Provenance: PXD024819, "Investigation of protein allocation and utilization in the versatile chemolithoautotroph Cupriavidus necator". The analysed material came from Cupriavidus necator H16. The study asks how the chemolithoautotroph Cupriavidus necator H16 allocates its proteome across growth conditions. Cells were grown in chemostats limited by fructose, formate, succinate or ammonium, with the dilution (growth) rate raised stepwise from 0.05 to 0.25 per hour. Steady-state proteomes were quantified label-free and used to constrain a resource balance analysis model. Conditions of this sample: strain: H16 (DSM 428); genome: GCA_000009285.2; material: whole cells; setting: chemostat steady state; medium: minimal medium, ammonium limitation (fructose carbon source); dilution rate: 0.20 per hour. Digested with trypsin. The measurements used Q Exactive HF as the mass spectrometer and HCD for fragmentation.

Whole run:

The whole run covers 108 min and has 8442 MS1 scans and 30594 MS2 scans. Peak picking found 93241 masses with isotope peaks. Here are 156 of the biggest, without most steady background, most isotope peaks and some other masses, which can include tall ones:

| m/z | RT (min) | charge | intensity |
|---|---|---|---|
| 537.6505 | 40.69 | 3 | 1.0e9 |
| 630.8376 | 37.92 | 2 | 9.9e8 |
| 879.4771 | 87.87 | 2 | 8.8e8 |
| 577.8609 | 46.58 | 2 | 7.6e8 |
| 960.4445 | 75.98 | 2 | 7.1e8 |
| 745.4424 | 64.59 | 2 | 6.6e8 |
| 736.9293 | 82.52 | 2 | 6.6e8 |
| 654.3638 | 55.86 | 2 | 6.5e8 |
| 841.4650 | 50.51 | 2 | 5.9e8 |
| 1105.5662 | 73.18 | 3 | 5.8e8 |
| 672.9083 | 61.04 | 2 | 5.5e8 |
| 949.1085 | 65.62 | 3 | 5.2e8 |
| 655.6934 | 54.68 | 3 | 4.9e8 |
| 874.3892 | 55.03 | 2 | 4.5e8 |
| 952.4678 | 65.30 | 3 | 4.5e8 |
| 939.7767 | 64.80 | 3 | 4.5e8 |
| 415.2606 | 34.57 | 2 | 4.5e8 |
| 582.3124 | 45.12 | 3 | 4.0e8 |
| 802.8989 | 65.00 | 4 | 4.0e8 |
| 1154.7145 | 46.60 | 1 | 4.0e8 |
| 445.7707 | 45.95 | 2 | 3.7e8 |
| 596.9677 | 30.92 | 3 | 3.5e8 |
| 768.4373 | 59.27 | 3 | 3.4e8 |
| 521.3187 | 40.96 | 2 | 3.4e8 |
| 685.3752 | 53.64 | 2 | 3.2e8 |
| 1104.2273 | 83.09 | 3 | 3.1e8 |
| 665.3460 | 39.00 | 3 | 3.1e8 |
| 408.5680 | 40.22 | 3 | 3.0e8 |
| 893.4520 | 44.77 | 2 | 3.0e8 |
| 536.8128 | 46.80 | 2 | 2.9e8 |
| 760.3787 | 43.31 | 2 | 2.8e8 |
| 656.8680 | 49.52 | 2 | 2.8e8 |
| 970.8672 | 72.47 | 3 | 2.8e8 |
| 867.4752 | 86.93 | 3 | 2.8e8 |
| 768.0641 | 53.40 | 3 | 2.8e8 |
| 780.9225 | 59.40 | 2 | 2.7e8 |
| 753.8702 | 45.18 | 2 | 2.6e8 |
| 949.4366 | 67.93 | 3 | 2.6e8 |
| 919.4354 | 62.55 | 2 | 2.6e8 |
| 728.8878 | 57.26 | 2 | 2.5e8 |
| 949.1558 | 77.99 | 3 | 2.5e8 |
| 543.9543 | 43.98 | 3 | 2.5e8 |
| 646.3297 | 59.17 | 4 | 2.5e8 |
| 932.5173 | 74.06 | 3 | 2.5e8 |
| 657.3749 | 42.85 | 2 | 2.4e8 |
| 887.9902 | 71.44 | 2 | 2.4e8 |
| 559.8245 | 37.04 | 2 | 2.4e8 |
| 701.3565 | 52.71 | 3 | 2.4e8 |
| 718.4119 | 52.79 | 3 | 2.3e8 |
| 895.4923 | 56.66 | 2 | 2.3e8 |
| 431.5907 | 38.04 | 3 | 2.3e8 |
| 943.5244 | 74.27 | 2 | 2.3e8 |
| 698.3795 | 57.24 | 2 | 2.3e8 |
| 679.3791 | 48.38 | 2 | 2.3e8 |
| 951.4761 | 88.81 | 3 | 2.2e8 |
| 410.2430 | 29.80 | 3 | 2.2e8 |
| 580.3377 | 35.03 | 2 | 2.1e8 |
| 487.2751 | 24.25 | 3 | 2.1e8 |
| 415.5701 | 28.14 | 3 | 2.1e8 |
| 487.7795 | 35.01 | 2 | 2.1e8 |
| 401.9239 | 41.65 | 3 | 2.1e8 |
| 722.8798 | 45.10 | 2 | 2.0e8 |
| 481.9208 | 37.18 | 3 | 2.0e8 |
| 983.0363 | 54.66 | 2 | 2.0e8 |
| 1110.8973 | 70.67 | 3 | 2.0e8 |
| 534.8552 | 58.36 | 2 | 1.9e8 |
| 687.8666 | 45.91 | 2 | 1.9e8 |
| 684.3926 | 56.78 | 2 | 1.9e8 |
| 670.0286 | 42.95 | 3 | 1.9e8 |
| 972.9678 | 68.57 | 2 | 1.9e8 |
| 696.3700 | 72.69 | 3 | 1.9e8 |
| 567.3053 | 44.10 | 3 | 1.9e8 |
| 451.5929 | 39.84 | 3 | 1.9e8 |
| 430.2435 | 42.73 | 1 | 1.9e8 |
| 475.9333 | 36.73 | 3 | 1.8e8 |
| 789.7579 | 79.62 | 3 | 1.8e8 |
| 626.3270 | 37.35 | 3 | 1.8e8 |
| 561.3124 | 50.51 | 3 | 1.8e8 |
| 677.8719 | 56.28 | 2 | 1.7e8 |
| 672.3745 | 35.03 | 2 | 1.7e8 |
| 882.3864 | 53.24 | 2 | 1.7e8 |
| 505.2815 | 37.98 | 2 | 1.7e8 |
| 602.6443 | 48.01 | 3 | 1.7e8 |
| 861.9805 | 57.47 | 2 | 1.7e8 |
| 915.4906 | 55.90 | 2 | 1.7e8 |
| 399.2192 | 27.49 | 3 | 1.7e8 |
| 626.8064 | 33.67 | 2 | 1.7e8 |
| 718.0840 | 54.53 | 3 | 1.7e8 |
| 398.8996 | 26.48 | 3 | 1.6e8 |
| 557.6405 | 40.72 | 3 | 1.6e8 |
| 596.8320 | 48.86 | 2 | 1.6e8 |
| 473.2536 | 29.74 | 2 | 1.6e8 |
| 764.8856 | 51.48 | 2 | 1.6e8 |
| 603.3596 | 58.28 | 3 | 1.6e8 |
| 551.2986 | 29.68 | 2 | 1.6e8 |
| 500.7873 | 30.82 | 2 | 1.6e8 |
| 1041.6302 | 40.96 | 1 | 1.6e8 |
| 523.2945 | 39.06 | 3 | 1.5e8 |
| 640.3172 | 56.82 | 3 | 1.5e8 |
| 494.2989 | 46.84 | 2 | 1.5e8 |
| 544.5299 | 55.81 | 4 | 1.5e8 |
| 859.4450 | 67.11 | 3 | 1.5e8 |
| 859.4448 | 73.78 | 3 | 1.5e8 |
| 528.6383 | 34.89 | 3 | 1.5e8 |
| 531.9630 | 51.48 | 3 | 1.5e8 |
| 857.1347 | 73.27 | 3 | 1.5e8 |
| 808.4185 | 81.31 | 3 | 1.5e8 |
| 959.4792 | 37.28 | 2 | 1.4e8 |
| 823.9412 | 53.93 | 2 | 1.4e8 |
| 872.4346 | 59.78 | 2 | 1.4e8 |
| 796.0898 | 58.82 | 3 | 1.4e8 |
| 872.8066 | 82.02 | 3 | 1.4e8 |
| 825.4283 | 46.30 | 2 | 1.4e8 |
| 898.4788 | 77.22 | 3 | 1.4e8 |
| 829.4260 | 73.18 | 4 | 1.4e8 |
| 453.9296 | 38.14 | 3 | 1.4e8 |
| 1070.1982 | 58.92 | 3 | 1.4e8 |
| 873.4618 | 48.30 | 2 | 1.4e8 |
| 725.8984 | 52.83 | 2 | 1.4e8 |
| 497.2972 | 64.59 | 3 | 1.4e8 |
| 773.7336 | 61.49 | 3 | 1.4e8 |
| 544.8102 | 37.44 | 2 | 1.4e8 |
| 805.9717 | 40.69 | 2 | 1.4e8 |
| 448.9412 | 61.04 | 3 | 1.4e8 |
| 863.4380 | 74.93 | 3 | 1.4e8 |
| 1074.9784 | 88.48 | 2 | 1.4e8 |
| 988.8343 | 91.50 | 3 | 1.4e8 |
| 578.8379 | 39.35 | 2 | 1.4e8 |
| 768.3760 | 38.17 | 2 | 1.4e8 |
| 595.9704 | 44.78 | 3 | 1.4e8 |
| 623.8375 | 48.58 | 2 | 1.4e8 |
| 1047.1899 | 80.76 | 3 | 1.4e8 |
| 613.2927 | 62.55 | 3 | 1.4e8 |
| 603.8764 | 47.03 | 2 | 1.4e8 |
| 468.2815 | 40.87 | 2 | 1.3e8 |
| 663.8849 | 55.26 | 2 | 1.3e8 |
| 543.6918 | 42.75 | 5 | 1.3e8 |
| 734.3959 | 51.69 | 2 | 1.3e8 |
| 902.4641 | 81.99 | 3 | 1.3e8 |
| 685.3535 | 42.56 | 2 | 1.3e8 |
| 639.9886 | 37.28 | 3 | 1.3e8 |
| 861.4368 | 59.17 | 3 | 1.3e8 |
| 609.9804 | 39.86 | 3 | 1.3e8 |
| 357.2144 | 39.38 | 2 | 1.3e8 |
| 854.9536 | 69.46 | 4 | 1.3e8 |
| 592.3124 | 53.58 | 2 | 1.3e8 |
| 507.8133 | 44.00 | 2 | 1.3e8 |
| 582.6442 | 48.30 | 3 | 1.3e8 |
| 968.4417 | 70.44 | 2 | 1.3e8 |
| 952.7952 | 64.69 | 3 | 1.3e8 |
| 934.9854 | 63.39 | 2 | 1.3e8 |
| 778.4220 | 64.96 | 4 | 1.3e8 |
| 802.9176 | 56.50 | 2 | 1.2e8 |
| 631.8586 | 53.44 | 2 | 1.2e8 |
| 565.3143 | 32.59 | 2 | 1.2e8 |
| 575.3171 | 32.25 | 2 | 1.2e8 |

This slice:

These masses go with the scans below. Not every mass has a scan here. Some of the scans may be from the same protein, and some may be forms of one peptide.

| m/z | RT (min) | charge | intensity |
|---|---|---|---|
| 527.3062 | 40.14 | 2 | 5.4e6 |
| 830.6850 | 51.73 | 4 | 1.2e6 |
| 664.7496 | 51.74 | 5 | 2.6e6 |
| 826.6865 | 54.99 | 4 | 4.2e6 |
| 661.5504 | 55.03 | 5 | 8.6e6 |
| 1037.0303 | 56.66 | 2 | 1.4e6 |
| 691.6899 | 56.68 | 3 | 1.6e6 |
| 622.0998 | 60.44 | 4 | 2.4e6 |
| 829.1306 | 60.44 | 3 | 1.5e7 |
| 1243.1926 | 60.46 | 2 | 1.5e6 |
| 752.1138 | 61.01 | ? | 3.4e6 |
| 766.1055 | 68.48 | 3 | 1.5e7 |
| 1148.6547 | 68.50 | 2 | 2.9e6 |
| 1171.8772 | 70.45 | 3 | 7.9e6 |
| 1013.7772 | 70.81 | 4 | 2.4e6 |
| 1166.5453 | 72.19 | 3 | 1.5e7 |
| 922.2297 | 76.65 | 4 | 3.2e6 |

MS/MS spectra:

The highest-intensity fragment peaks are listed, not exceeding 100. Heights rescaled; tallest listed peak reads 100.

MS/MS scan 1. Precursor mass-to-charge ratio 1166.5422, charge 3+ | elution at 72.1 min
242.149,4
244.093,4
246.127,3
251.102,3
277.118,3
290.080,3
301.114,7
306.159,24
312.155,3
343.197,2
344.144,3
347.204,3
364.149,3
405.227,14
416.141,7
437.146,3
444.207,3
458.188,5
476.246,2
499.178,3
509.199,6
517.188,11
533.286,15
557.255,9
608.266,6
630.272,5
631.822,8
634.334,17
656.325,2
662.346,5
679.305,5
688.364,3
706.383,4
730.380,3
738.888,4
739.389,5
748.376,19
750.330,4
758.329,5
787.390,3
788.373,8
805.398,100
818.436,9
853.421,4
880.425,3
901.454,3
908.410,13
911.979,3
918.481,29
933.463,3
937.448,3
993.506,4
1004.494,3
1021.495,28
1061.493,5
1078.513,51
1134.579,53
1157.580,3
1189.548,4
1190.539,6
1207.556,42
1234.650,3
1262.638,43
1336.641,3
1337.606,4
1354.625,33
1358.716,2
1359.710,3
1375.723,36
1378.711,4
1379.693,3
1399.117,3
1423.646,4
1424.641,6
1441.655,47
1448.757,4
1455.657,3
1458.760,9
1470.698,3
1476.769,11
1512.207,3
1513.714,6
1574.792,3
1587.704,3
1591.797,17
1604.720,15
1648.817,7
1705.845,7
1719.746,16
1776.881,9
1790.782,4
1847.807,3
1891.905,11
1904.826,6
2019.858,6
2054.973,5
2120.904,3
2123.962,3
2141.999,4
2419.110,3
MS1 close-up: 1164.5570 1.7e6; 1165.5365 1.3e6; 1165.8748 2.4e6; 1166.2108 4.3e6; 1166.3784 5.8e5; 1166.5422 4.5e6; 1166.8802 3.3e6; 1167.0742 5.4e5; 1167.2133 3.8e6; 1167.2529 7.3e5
Sequences that fit:
1. DVENVVDHIIQLTDGGADYSFEC[Carbamidomethyl]IGNTQVMR selected as M+2 99%
Marked peaks: 242.149: internal-IQ; 244.093: internal-EN; 251.102: internal-YS; 277.118: internal-FE; 290.080: internal-EC[Carbamidomethyl]; 301.114: internal-DGGA; 306.159: y2; 343.197: internal-QLT; 344.144: b3; 364.149: internal-SFE; 405.227: y3; 437.146: internal-FEC[Carbamidomethyl]; 458.188: b4; 533.286: y4; 557.255: b5; 631.822: b11^2; 634.334: y5; 656.325: b6; 688.364: b12^2; 738.888: b13^2; 739.389: b13^2 M+1; 748.376: y6; 787.390: y7-18; 788.373: y7-17; 805.398: y7; 853.421: b16^2; 880.425: b17-17^2; 901.454: y8-17; 908.410: b8; 918.481: y8; 937.448: b18-18^2; 993.506: a9; 1021.495: b9; 1061.493: y9-17; 1078.513: y9; 1134.579: b10; 1189.548: y10-18; 1190.539: y10-17; 1207.556: y10; 1234.650: a11; 1262.638: b11; 1337.606: y11-17; 1354.625: y11; 1375.723: b12; 1423.646: y12-18; 1424.641: y12-17; 1441.655: y12; 1458.760: b13-18; 1476.769: b13; 1587.704: y13-17; 1591.797: b14; 1604.720: y13; 1648.817: b15; 1705.845: b16; 1719.746: y14; 1776.881: b17; 1790.782: y15; 1847.807: y16; 1891.905: b18; 1904.826: y17; 2019.858: y18; 2054.973: b19; 2120.904: y19; 2141.999: b20

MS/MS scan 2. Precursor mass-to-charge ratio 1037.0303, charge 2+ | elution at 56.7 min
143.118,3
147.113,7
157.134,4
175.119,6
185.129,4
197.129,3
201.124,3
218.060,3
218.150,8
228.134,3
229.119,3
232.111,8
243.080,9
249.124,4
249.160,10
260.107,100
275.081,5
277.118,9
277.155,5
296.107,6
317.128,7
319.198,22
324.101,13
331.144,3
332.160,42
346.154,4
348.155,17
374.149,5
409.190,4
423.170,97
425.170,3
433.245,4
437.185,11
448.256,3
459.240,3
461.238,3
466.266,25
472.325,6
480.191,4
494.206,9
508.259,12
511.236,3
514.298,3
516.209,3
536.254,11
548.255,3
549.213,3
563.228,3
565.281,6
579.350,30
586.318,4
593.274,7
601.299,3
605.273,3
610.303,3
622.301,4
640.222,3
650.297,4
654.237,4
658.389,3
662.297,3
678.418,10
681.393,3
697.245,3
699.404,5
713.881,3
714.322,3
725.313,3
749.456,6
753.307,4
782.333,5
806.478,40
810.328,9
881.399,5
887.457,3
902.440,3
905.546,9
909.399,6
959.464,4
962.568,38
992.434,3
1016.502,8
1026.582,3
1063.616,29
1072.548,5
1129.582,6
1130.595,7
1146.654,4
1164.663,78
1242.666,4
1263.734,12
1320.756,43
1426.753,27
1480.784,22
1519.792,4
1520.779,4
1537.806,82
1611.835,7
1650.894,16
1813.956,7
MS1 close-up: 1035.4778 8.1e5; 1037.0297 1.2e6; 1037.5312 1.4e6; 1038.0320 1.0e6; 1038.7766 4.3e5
Sequences that fit:
1. VC[Carbamidomethyl]YIGC[Carbamidomethyl]GVTTGVGAVLFTAK 99%
Marked peaks: 147.113: y1; 201.124: y2-17; 218.060: internal-GC[Carbamidomethyl]; 218.150: y2; 228.134: internal-VGA; 232.111: a2; 249.124: internal-FT; 249.160: internal-YI-28; 260.107: b2; 275.081: internal-GC[Carbamidomethyl]G; 277.155: internal-YI; 296.107: internal-C[Carbamidomethyl]Y-28; 317.128: internal-C[Carbamidomethyl]GV; 319.198: y3; 324.101: internal-C[Carbamidomethyl]Y; 331.144: internal-IGC[Carbamidomethyl]; 374.149: internal-GC[Carbamidomethyl]GV; 423.170: b3; 433.245: internal-LFTA; 437.185: internal-C[Carbamidomethyl]YI; 448.256: y4-18; 466.266: y4; 494.206: internal-C[Carbamidomethyl]YIG; 508.259: a4; 536.254: b4; 565.281: a5; 579.350: y5; 593.274: b5; 678.418: y6; 725.313: a6; 749.456: y7; 753.307: b6; 782.333: a7; 806.478: y8; 810.328: b7; 881.399: a8; 905.546: y9; 909.399: b8; 962.568: y10; 992.434: b9-18; 1063.616: y11; 1146.654: y12-18; 1164.663: y12; 1263.734: y13; 1320.756: y14; 1480.784: y15; 1519.792: y16-18; 1520.779: y16-17; 1537.806: y16; 1650.894: y17; 1813.956: y18

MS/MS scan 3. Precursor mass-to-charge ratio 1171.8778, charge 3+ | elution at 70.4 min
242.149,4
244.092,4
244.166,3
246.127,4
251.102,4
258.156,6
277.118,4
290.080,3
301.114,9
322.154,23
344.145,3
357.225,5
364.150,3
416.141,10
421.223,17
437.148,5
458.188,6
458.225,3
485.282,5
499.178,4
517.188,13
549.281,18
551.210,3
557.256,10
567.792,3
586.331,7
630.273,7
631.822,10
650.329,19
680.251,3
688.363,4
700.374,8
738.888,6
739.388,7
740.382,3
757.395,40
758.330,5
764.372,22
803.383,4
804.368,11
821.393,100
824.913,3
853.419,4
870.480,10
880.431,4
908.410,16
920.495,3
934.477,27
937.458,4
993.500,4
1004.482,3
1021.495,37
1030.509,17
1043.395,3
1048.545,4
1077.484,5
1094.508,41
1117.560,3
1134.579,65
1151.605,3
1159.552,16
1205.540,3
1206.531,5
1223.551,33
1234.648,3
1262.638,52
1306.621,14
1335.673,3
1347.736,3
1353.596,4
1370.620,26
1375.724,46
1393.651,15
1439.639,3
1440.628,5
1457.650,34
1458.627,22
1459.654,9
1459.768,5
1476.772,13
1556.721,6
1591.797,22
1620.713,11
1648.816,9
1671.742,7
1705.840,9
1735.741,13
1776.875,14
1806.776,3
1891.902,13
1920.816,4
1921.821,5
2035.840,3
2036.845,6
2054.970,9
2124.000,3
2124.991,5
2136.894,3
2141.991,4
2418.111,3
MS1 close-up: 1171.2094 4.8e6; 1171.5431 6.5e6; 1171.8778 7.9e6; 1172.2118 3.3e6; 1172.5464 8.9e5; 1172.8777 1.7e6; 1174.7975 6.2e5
Sequences that fit:
1. DVENVVDHIIQLTDGGADYSFEC[Carbamidomethyl]IGNTQVM[Oxidation]R selected as M+2 99%
Marked peaks: 242.149: internal-IQ; 244.092: internal-EN; 251.102: internal-YS; 258.156: y2-64; 277.118: internal-FE; 290.080: internal-EC[Carbamidomethyl]; 301.114: internal-DGGA; 322.154: y2; 344.145: b3; 357.225: y3-64; 364.150: internal-SFE; 421.223: y3; 437.148: internal-FEC[Carbamidomethyl]; 458.188: b4; 458.225: internal-QLTD; 485.282: y4-64; 549.281: y4; 557.256: b5; 567.792: b10^2; 586.331: y5-64; 631.822: b11^2; 650.329: y5; 688.363: b12^2; 700.374: y6-64; 738.888: b13^2; 739.388: b13^2 M+1; 757.395: y7-64; 764.372: y6; 803.383: y7-18; 804.368: y7-17; 821.393: y7; 824.913: b15^2; 853.419: b16^2; 870.480: y8-64; 880.431: b17-17^2; 908.410: b8; 934.477: y8; 937.458: b18-18^2; 993.500: a9; 1021.495: b9; 1030.509: y9-64; 1077.484: y9-17; 1094.508: y9; 1117.560: b10-17; 1134.579: b10; 1159.552: y10-64; 1205.540: y10-18; 1206.531: y10-17; 1223.551: y10; 1234.648: a11; 1262.638: b11; 1306.621: y11-64; 1353.596: y11-17; 1370.620: y11; 1375.724: b12; 1393.651: y12-64; 1439.639: y12-18; 1440.628: y12-17; 1457.650: y12; 1476.772: b13; 1556.721: y13-64; 1591.797: b14; 1620.713: y13; 1648.816: b15; 1671.742: y14-64; 1705.840: b16; 1735.741: y14; 1776.875: b17; 1806.776: y15; 1891.902: b18; 1920.816: y17; 1921.821: y17 M+1; 2035.840: y18; 2036.845: y18 M+1; 2054.970: b19; 2124.000: b20-18; 2124.991: b20-18 M+1; 2136.894: y19; 2141.991: b20; 2418.111: b22

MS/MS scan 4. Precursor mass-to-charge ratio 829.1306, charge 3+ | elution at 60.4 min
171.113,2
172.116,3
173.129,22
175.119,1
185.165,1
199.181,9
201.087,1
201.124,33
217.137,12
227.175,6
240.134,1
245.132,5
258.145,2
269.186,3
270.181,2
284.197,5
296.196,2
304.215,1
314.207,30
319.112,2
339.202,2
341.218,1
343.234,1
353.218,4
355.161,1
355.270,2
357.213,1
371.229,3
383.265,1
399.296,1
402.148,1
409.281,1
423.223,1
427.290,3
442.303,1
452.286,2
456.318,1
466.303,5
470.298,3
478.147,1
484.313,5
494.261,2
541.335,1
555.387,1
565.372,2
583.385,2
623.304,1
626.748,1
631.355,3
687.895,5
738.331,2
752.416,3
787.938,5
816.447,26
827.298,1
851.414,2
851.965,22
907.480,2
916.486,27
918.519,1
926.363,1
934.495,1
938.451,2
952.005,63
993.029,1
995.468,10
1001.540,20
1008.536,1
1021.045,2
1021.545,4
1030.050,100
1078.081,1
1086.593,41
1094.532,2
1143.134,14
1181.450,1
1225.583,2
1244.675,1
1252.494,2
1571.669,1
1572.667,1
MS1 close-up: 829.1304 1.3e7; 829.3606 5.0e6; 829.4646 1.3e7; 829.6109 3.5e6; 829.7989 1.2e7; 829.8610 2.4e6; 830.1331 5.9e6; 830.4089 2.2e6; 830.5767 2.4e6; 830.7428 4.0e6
Sequences that fit:
1. SIIIGVAEAGAEISTRPFQLVTGR 99%
Marked peaks: 171.113: internal-IG; 173.129: a2; 175.119: y1; 199.181: internal-II-28; 201.087: internal-AE; 201.124: b2; 227.175: internal-II; 240.134: internal-VTG-18; 258.145: internal-VTG; 270.181: internal-IGV; 284.197: internal-IIG; 296.196: b3-18; 314.207: b3; 341.218: internal-QLV; 371.229: internal-LVTG; 383.265: internal-IIGV; 399.296: a4; 409.281: b4-18; 427.290: b4; 456.318: a5; 466.303: b5-18; 484.313: b5; 555.387: a6; 565.372: b6-18; 583.385: b6; 631.355: y11^2; 687.895: y12^2; 752.416: y13^2; 787.938: y14^2; 816.447: y15^2; 851.965: y16^2; 907.480: y17-18^2; 916.486: y17^2; 952.005: y18^2; 993.029: y19-17^2; 1001.540: y19^2; 1021.045: y20-18^2; 1021.545: y20-17^2; 1030.050: y20^2; 1078.081: y21-17^2; 1086.593: y21^2; 1143.134: y22^2; 1244.675: y11-17

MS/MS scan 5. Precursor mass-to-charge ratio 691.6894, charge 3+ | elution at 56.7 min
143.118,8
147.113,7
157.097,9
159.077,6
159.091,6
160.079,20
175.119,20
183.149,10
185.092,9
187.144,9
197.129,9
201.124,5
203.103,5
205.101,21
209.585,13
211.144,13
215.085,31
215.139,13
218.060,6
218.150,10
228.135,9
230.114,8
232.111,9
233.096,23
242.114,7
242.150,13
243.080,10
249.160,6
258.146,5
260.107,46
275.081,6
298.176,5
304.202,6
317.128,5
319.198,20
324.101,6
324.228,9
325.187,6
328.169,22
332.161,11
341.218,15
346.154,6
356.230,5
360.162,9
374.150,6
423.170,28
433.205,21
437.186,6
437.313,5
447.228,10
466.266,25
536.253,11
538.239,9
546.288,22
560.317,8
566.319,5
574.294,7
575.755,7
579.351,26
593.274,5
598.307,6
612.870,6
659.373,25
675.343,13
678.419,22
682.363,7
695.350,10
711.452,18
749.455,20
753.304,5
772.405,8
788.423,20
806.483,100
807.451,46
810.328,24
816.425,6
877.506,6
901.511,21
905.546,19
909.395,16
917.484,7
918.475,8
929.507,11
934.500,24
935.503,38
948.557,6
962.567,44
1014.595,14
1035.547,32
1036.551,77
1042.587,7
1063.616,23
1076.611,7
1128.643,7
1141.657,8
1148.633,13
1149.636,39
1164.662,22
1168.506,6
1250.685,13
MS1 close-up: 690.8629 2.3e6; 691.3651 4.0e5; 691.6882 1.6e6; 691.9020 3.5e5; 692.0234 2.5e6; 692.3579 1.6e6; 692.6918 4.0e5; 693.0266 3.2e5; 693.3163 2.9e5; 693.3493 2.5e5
Same neutral mass as scan 2, in a different charge state and at about the same time. Shared peaks include that scan's y5, y6, y7, y8, y9, y10, y11 and y12.
Sequences that fit:
1. VC[Carbamidomethyl]YIGC[Carbamidomethyl]GVTTGVGAVLFTAK 99%
Marked peaks: 147.113: y1; 201.124: y2-17; 218.150: y2; 228.135: internal-VGA; 232.111: a2; 258.146: internal-GVT; 260.107: b2; 275.081: internal-GC[Carbamidomethyl]G; 317.128: internal-C[Carbamidomethyl]GV; 319.198: y3; 341.218: internal-GAVL; 374.150: internal-GC[Carbamidomethyl]GV; 423.170: b3; 437.186: internal-C[Carbamidomethyl]YI; 466.266: y4; 536.253: b4; 579.351: y5; 593.274: b5; 678.419: y6; 749.455: y7; 753.304: b6; 806.483: y8; 810.328: b7; 905.546: y9; 909.395: b8; 962.567: y10; 1063.616: y11; 1164.662: y12; 1168.506: b11
Looks chimeric with: MTLTQFLIEER, 2+, precursor 690.86. Ions: 175.119: y1; 233.096: b2; 433.205: y3; 447.228: b4; 546.288: y4; 659.373: y5; 934.500: y7; 1035.547: y8; 1148.633: y9

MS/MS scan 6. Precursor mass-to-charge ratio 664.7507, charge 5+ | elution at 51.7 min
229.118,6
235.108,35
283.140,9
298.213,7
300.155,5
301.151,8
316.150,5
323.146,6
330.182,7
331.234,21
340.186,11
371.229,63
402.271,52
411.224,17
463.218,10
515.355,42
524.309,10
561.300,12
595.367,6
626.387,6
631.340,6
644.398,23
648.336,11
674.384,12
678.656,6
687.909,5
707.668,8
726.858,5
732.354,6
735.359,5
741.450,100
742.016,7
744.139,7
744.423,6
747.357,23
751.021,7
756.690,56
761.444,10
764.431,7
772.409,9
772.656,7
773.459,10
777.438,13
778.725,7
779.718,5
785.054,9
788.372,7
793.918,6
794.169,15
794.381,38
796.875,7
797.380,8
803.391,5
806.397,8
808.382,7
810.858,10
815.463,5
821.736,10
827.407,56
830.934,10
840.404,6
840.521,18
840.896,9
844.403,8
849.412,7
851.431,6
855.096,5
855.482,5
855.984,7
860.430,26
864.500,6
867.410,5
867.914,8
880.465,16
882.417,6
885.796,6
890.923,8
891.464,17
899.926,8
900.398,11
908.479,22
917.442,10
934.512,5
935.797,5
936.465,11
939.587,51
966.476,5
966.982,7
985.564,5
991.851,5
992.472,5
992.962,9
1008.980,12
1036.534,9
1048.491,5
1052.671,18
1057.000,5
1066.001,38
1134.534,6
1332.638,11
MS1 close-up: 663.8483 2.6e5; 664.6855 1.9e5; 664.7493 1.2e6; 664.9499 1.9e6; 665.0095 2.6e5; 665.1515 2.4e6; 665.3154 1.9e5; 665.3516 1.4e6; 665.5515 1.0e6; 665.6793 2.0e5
Sequences that fit:
1. FSIDGKPIFHYM[Oxidation]GTSTFANHIVVPEIALAK 99%
Marked peaks: 229.118: internal-ID; 235.108: b2; 298.213: internal-IAL; 301.151: internal-DGK; 316.150: internal-SID; 323.146: internal-ANH; 330.182: b3-18; 331.234: y3; 340.186: internal-PEI; 371.229: y7^2; 402.271: y4; 411.224: internal-PEIA; 463.218: b4; 515.355: y5; 524.309: internal-PEIAL; 595.367: y11^2; 626.387: y6-18; 644.398: y6; 648.336: b6; 687.909: y13^2; 726.858: b12^2; 741.450: y7; 756.690: b20^3; 761.444: y14^2; 794.381: b21^3; 796.875: b14-18^2; 797.380: b14-17^2; 827.407: b22^3; 840.404: b15-18^2; 840.521: y8; 840.896: b15-17^2; 855.482: y16^2; 855.984: y16^2 M+1; 860.430: b23^3; 890.923: b16-18^2; 891.464: y24^3; 899.926: b16^2; 934.512: y18^2; 935.797: b25^3; 939.587: y9; 1008.980: b18^2; 1052.671: y10; 1057.000: b19-18^2; 1066.001: b19^2; 1134.534: b20^2
Looks chimeric with: TLSEEGINIQMISTSEIK, 3+, precursor 665.01. Ions: 777.438: y7; 844.403: b8; 908.479: y8; 1036.534: y9

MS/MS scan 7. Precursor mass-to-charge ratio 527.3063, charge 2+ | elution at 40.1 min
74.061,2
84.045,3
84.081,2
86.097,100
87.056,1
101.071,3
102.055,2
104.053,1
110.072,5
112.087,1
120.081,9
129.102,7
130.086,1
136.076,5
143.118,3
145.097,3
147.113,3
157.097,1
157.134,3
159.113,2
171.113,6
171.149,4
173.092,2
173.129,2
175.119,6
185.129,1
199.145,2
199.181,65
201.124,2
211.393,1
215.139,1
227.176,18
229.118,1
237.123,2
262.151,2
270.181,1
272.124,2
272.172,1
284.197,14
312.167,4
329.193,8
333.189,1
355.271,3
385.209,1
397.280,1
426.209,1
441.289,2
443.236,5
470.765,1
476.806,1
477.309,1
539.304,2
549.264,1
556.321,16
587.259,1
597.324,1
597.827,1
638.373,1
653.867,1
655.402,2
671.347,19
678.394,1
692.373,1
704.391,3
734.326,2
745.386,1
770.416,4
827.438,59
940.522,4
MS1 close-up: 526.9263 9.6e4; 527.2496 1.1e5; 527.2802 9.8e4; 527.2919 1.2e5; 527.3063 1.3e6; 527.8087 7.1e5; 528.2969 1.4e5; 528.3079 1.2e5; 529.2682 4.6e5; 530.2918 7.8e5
Sequences that fit:
1. IIGVDLNPGR 99%
Marked peaks: 86.097: immonium L/I; 87.056: immonium N; 112.087: immonium R-17; 129.102: internal-GV-28; 143.118: internal-IG-28; 157.097: internal-GV; 171.113: internal-IG; 175.119: y1; 199.181: a2; 201.124: internal-DL-28; 227.176: b2; 229.118: internal-DL; 270.181: internal-IGV; 272.124: internal-GVD; 284.197: b3; 312.167: y3-17; 329.193: y3; 385.209: internal-IGVD; 426.209: y4-17; 443.236: y4; 470.765: y9^2; 556.321: y5; 671.347: y6; 770.416: y7; 827.438: y8; 940.522: y9

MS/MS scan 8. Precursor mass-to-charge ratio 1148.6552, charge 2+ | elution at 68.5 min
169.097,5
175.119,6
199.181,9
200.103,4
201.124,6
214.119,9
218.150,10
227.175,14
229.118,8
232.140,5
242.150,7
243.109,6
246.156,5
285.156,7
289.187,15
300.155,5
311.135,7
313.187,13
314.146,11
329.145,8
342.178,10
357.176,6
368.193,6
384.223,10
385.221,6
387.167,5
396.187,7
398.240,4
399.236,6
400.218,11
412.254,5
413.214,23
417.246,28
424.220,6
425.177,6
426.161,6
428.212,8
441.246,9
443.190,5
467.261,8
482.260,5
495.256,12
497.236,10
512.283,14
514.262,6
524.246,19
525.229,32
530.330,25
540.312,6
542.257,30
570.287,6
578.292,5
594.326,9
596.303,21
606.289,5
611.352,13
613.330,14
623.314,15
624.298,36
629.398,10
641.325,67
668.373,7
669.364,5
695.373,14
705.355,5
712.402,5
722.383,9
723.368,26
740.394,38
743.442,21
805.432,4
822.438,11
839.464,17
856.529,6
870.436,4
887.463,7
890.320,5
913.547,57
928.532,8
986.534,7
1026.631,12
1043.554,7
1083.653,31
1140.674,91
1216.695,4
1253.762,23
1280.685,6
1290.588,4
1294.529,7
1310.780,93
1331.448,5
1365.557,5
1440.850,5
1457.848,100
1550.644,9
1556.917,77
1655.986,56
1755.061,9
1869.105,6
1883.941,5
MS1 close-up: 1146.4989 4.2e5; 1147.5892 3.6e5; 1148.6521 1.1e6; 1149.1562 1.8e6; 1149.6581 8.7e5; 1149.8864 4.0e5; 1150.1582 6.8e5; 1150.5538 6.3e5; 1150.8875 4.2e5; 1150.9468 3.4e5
Sequences that fit:
1. VEAGANVVVFGLGGIGLNVIQAAK 99%
Marked peaks: 200.103: internal-QA; 201.124: a2; 214.119: internal-NV; 218.150: y2; 229.118: b2; 242.150: internal-IQ; 243.109: internal-GAN; 285.156: internal-ANV; 289.187: y3; 300.155: b3; 313.187: internal-NVV; 314.146: internal-AGAN; 329.145: internal-EAGA; 342.178: internal-GANV; 357.176: b4; 384.223: internal-ANVV; 398.240: internal-IGLN; 399.236: y4-18; 400.218: y4-17; 412.254: internal-NVVV; 417.246: y4; 428.212: b5; 514.262: a6; 524.246: b6-18; 525.229: b6-17; 530.330: y5; 542.257: b6; 613.330: a7; 623.314: b7-18; 624.298: b7-17; 629.398: y6; 641.325: b7; 712.402: a8; 722.383: b8-18; 723.368: b8-17; 740.394: b8; 743.442: y7; 822.438: b9-17; 839.464: b9; 856.529: y8; 913.547: y9; 986.534: b10; 1026.631: y10; 1043.554: b11; 1083.653: y11; 1140.674: y12; 1253.762: y13; 1310.780: y14; 1457.848: y15; 1556.917: y16; 1655.986: y17; 1755.061: y18; 1869.105: y19
Looks chimeric with: EWAAGGAFTLADC[Carbamidomethyl]AAAPSLFYADWVHPIPDAR, 3+, precursor 1149.55. Ions: 175.119: y1; 246.156: y2; 387.167: b3; 668.373: y6; 805.432: y7; 1883.941: y16

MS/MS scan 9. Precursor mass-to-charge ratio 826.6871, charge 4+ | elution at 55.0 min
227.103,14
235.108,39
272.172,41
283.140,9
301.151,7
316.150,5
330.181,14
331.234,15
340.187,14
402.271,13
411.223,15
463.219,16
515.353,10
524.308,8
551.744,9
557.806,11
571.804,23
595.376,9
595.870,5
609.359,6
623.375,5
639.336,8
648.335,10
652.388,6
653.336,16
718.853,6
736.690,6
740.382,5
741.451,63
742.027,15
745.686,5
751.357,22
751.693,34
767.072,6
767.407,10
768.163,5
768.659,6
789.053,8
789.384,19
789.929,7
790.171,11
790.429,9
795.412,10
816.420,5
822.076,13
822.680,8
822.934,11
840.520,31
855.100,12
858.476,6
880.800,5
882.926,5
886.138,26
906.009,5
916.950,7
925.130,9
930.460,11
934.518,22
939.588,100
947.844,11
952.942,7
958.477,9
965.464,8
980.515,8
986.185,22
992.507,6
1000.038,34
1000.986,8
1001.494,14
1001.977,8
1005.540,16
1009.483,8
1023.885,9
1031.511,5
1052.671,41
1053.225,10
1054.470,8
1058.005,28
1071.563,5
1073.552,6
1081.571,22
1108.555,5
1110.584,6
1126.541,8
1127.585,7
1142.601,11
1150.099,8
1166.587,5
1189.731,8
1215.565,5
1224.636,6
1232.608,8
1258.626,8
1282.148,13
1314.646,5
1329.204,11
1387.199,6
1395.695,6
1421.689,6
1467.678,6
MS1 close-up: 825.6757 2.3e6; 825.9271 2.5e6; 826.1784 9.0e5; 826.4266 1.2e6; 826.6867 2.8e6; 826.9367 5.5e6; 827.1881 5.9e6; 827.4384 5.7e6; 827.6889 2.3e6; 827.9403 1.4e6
Against scan 6, this peptide measures about 16.00 Da lighter. Recurring here: that scan's y3, y4, y5, y7, y8, y9, y10 and y18^2. Moved by the same mass, divided by the ion's charge: scan 6's b12^2 to 718.853, b18^2 to 1000.986, b19^2 to 1058.005, b20^2 to 1126.541, b20^3 to 751.357.
Sequences that fit:
1. FSIDGKPIFHYMGTSTFANHIVVPEIALAK 99%
Marked peaks: 227.103: internal-PE; 235.108: b2; 301.151: internal-DGK; 316.150: internal-SID; 330.181: b3-18; 331.234: y3; 340.187: internal-PEI; 402.271: y4; 411.223: internal-PEIA; 463.219: b4; 515.353: y5; 524.308: internal-PEIAL; 571.804: b10^2; 648.335: b6; 652.388: y12^2; 653.336: b11^2; 718.853: b12^2; 741.451: y7; 751.357: b20^3; 751.693: b20^3 M+1; 767.072: y21^3; 767.407: y21^3 M+1; 768.163: y28^4; 789.053: b21^3; 789.384: b14-17^2; 822.076: b22^3; 840.520: y8; 855.100: b23^3; 858.476: b8; 882.926: b16-18^2; 886.138: y24^3; 906.009: y17^2; 930.460: b25^3; 934.518: y18^2; 939.588: y9; 947.844: y26^3; 965.464: b17^2; 986.185: y27^3; 1000.038: y19^2; 1000.986: b18^2; 1001.494: b18^2 M+1; 1005.540: b9; 1023.885: y28^3; 1052.671: y10; 1058.005: b19^2; 1081.571: y20^2; 1126.541: b20^2; 1142.601: b10; 1150.099: y21^2; 1189.731: y11; 1232.608: b22^2; 1282.148: b23^2

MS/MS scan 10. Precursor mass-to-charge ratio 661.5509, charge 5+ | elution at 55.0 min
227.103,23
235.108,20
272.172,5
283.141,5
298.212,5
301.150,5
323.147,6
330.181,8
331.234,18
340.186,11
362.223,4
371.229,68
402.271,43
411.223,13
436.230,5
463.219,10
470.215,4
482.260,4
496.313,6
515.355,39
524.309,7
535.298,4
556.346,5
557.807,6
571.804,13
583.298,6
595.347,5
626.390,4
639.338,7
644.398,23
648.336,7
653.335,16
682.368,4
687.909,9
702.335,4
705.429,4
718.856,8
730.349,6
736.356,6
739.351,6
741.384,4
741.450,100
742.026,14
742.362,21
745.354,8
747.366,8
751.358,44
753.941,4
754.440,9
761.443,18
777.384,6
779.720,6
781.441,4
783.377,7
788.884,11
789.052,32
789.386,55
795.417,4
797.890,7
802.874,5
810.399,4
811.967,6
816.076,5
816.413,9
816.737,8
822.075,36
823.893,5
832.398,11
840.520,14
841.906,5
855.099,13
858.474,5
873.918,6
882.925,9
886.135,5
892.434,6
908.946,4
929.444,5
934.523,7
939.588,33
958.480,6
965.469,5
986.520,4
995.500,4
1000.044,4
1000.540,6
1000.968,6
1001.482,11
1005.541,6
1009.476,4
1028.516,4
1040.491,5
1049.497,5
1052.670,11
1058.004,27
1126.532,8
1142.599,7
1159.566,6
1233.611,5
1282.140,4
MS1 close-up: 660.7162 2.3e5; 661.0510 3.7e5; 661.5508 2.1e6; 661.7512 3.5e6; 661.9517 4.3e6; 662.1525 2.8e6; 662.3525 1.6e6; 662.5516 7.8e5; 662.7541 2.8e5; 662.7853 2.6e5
The same neutral mass as scan 9, in a different charge state and at about the same time. Recurring here: scan 9's y5, y7, y8, y9, y10, y18^2, y19^2 and y24^3.
Sequences that fit:
1. FSIDGKPIFHYMGTSTFANHIVVPEIALAK 99%
Marked peaks: 227.103: internal-PE; 235.108: b2; 298.212: internal-IAL; 301.150: internal-DGK; 323.147: internal-ANH; 330.181: b3-18; 331.234: y3; 340.186: internal-PEI; 362.223: y7-18^2; 371.229: y7^2; 402.271: y4; 411.223: internal-PEIA; 436.230: internal-ANHI; 463.219: b4; 470.215: internal-FANH; 515.355: y5; 524.309: internal-PEIAL; 571.804: b10^2; 595.347: internal-PEIALA; 626.390: y6-18; 644.398: y6; 648.336: b6; 653.335: b11^2; 687.909: y13^2; 718.856: b12^2; 741.450: y7; 747.366: b13^2; 751.358: b20^3; 761.443: y14^2; 788.884: b14-18^2; 789.052: b21^3; 789.386: b21^3 M+1; 797.890: b14^2; 811.967: y15^2; 822.075: b22^3; 832.398: b15-18^2; 840.520: y8; 855.099: b23^3; 858.474: b8; 882.925: b16-18^2; 886.135: y24^3; 934.523: y18^2; 939.588: y9; 965.469: b17^2; 1000.044: y19^2; 1000.540: y19^2 M+1; 1005.541: b9; 1049.497: b19-17^2; 1052.670: y10; 1058.004: b19^2; 1126.532: b20^2; 1142.599: b10; 1282.140: b23^2

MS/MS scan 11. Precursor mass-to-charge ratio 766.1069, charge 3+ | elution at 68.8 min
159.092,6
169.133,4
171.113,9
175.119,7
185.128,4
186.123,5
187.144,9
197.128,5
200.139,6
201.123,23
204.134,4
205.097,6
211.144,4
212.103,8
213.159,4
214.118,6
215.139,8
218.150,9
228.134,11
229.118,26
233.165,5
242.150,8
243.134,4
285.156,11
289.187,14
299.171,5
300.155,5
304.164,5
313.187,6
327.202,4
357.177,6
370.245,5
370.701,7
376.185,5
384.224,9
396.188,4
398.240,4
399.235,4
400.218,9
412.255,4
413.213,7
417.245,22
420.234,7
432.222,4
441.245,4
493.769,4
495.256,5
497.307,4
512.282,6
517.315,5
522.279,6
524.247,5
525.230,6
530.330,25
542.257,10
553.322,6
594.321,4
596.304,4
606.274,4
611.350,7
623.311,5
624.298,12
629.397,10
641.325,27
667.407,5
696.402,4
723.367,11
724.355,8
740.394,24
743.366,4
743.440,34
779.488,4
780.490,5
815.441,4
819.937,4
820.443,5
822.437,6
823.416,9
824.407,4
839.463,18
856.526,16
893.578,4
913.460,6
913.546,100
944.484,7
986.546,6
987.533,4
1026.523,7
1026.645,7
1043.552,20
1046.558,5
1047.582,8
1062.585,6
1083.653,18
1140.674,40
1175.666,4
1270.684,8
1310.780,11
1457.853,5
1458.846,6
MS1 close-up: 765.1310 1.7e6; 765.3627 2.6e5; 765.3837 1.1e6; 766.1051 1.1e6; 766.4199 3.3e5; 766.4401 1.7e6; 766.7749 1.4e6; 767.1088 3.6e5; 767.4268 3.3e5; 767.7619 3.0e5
Same neutral mass as scan 8, in a different charge state and at about the same time. The peaks in common include that scan's y6, y7, y8, y9, y11, y12, y14 and y15.
Sequences that fit:
1. VEAGANVVVFGLGGIGLNVIQAAK 99%
Marked peaks: 171.113: internal-GL; 186.123: internal-NV-28; 200.139: y2-18; 201.123: a2; 205.097: internal-FG; 213.159: internal-VI; 214.118: internal-NV; 218.150: y2; 228.134: internal-LN; 229.118: b2; 242.150: internal-IQ; 285.156: internal-ANV; 289.187: y3; 300.155: b3; 304.164: internal-VFG; 313.187: internal-NVV; 327.202: internal-LNV; 357.177: b4; 384.224: internal-ANVV; 398.240: internal-IGLN; 399.235: y4-18; 400.218: y4-17; 412.255: internal-NVVV; 417.245: y4; 524.247: b6-18; 525.230: b6-17; 530.330: y5; 542.257: b6; 623.311: b7-18; 624.298: b7-17; 629.397: y6; 641.325: b7; 723.367: b8-17; 740.394: b8; 743.440: y7; 822.437: b9-17; 839.463: b9; 856.526: y8; 913.546: y9; 1026.523: b11-17; 1043.552: b11; 1083.653: y11; 1140.674: y12; 1270.684: b14; 1310.780: y14; 1457.853: y15; 1458.846: y15 M+1

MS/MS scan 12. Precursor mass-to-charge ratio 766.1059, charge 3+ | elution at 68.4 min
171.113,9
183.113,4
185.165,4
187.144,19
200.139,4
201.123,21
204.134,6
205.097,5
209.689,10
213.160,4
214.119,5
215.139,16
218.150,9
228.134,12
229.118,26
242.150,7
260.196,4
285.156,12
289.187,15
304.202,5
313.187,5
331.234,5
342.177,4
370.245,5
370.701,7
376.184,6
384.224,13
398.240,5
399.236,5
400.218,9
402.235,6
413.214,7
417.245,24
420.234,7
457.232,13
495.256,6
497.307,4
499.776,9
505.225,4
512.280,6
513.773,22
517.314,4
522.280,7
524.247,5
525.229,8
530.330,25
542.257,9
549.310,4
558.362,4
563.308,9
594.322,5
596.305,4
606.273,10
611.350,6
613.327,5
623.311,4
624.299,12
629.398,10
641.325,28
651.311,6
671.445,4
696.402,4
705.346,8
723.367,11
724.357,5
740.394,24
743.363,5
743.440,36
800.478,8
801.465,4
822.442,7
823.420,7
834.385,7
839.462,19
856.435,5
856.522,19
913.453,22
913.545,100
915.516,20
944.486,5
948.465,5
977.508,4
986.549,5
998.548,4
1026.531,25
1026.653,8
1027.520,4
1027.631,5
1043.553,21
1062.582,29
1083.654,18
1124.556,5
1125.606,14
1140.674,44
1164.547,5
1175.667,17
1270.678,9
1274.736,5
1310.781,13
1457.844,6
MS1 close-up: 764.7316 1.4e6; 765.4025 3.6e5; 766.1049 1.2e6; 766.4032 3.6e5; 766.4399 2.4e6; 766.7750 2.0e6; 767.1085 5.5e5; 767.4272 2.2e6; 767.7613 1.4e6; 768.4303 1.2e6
The same neutral mass as scan 8, at another charge and at about the same time. The peaks in common include scan 8's y6, y7, y8, y9, y11, y12, y14 and y15.
Sequences that fit:
1. VEAGANVVVFGLGGIGLNVIQAAK 99%
Marked peaks: 171.113: internal-GL; 185.165: internal-VI-28; 200.139: y2-18; 201.123: a2; 205.097: internal-FG; 213.160: internal-VI; 214.119: internal-NV; 218.150: y2; 228.134: internal-LN; 229.118: b2; 242.150: internal-IQ; 285.156: internal-ANV; 289.187: y3; 313.187: internal-NVV; 342.177: internal-GANV; 384.224: internal-ANVV; 398.240: internal-IGLN; 399.236: y4-18; 400.218: y4-17; 417.245: y4; 524.247: b6-18; 525.229: b6-17; 530.330: y5; 542.257: b6; 613.327: a7; 623.311: b7-18; 624.299: b7-17; 629.398: y6; 641.325: b7; 723.367: b8-17; 740.394: b8; 743.440: y7; 822.442: b9-17; 839.462: b9; 856.522: y8; 913.545: y9; 1026.531: b11-17; 1043.553: b11; 1083.654: y11; 1140.674: y12; 1270.678: b14; 1310.781: y14; 1457.844: y15

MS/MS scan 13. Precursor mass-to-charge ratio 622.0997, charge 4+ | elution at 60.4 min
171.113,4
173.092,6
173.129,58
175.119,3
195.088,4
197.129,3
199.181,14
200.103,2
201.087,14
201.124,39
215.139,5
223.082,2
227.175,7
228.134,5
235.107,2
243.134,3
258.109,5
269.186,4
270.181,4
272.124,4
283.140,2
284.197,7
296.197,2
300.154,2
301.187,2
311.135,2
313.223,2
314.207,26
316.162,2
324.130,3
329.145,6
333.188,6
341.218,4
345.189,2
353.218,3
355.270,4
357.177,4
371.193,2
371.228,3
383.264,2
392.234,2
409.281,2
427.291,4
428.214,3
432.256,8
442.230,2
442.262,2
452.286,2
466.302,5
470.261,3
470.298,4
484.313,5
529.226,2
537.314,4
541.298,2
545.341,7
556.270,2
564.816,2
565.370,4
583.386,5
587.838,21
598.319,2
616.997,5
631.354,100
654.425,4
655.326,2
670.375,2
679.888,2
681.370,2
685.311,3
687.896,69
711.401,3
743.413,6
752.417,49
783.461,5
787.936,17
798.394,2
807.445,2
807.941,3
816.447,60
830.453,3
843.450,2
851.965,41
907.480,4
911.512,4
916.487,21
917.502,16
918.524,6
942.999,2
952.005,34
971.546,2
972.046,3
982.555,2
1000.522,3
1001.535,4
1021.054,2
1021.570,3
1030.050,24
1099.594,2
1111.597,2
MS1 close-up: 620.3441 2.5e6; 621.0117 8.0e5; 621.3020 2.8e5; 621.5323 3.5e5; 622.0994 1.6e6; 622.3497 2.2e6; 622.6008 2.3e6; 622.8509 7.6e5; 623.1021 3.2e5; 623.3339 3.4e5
The same neutral mass as scan 4, at another charge and at about the same time. Shared peaks include that scan's y13^2, y14^2, y15^2, y16^2, y17^2, y18^2, y19^2 and y20^2.
Sequences that fit:
1. SIIIGVAEAGAEISTRPFQLVTGR 99%
Marked peaks: 171.113: internal-IG; 173.092: internal-AE-28; 173.129: a2; 175.119: y1; 199.181: internal-II-28; 200.103: internal-AGA; 201.087: internal-AE; 201.124: b2; 215.139: internal-EI-28; 227.175: internal-II; 228.134: internal-GVA; 243.134: internal-EI; 258.109: internal-EAG; 270.181: internal-IGV; 272.124: internal-AEA; 284.197: internal-IIG; 296.197: b3-18; 300.154: internal-VAE; 314.207: b3; 316.162: y3-17; 329.145: internal-AEAG; 333.188: y3; 341.218: internal-QLV; 345.189: internal-STR; 357.177: internal-GVAE; 371.193: internal-VAEA; 371.228: internal-LVTG; 383.264: internal-IIGV; 409.281: b4-18; 427.291: b4; 432.256: y4; 442.262: internal-QLVT; 466.302: b5-18; 484.313: b5; 537.314: y9^2; 545.341: y5; 565.370: b6-18; 583.386: b6; 587.838: y10^2; 631.354: y11^2; 654.425: b7; 687.896: y12^2; 743.413: y13-18^2; 752.417: y13^2; 783.461: b8; 787.936: y14^2; 807.445: y15-18^2; 807.941: y15-17^2; 816.447: y15^2; 843.450: y16-17^2; 851.965: y16^2; 907.480: y17-18^2; 911.512: b10; 916.487: y17^2; 942.999: y18-18^2; 952.005: y18^2; 982.555: b11; 1001.535: y19^2; 1030.050: y20^2; 1111.597: b12

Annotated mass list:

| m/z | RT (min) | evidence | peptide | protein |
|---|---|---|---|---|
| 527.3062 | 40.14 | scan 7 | IIGVDLNPGR | adhC |
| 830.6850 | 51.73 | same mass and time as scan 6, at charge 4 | FSIDGKPIFHYM[Oxidation]GTSTFANHIVVPEIALAK | adhC |
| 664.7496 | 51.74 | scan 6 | FSIDGKPIFHYM[Oxidation]GTSTFANHIVVPEIALAK | adhC |
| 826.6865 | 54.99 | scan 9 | FSIDGKPIFHYMGTSTFANHIVVPEIALAK | adhC |
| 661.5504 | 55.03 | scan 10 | FSIDGKPIFHYMGTSTFANHIVVPEIALAK | adhC |
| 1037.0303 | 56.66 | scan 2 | VC[Carbamidomethyl]YIGC[Carbamidomethyl]GVTTGVGAVLFTAK | adhC |
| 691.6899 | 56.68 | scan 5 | VC[Carbamidomethyl]YIGC[Carbamidomethyl]GVTTGVGAVLFTAK | adhC |
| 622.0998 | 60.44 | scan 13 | SIIIGVAEAGAEISTRPFQLVTGR | adhC |
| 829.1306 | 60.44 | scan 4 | SIIIGVAEAGAEISTRPFQLVTGR | adhC |
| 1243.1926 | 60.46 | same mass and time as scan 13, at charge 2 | SIIIGVAEAGAEISTRPFQLVTGR | adhC |
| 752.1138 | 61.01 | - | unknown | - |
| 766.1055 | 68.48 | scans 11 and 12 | VEAGANVVVFGLGGIGLNVIQAAK | adhC |
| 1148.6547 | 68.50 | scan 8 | VEAGANVVVFGLGGIGLNVIQAAK | adhC |
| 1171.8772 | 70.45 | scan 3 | DVENVVDHIIQLTDGGADYSFEC[Carbamidomethyl]IGNTQVM[Oxidation]R selected as M+2 | adhC |
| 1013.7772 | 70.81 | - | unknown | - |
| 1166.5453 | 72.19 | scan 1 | DVENVVDHIIQLTDGGADYSFEC[Carbamidomethyl]IGNTQVMR selected as M+2 | adhC |
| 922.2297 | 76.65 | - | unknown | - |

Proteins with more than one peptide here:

- Scans 1, 2, 3, 4, 5, 6, 7, 8, 9, 10, 11, 12 and 13: 6 peptides of S-(hydroxymethyl)glutathione dehydrogenase (adhC, Q0K1Y8). These scans cover residues 125-154, 164-207, 214-223, 240-270 and 283-306 of its 368 residues.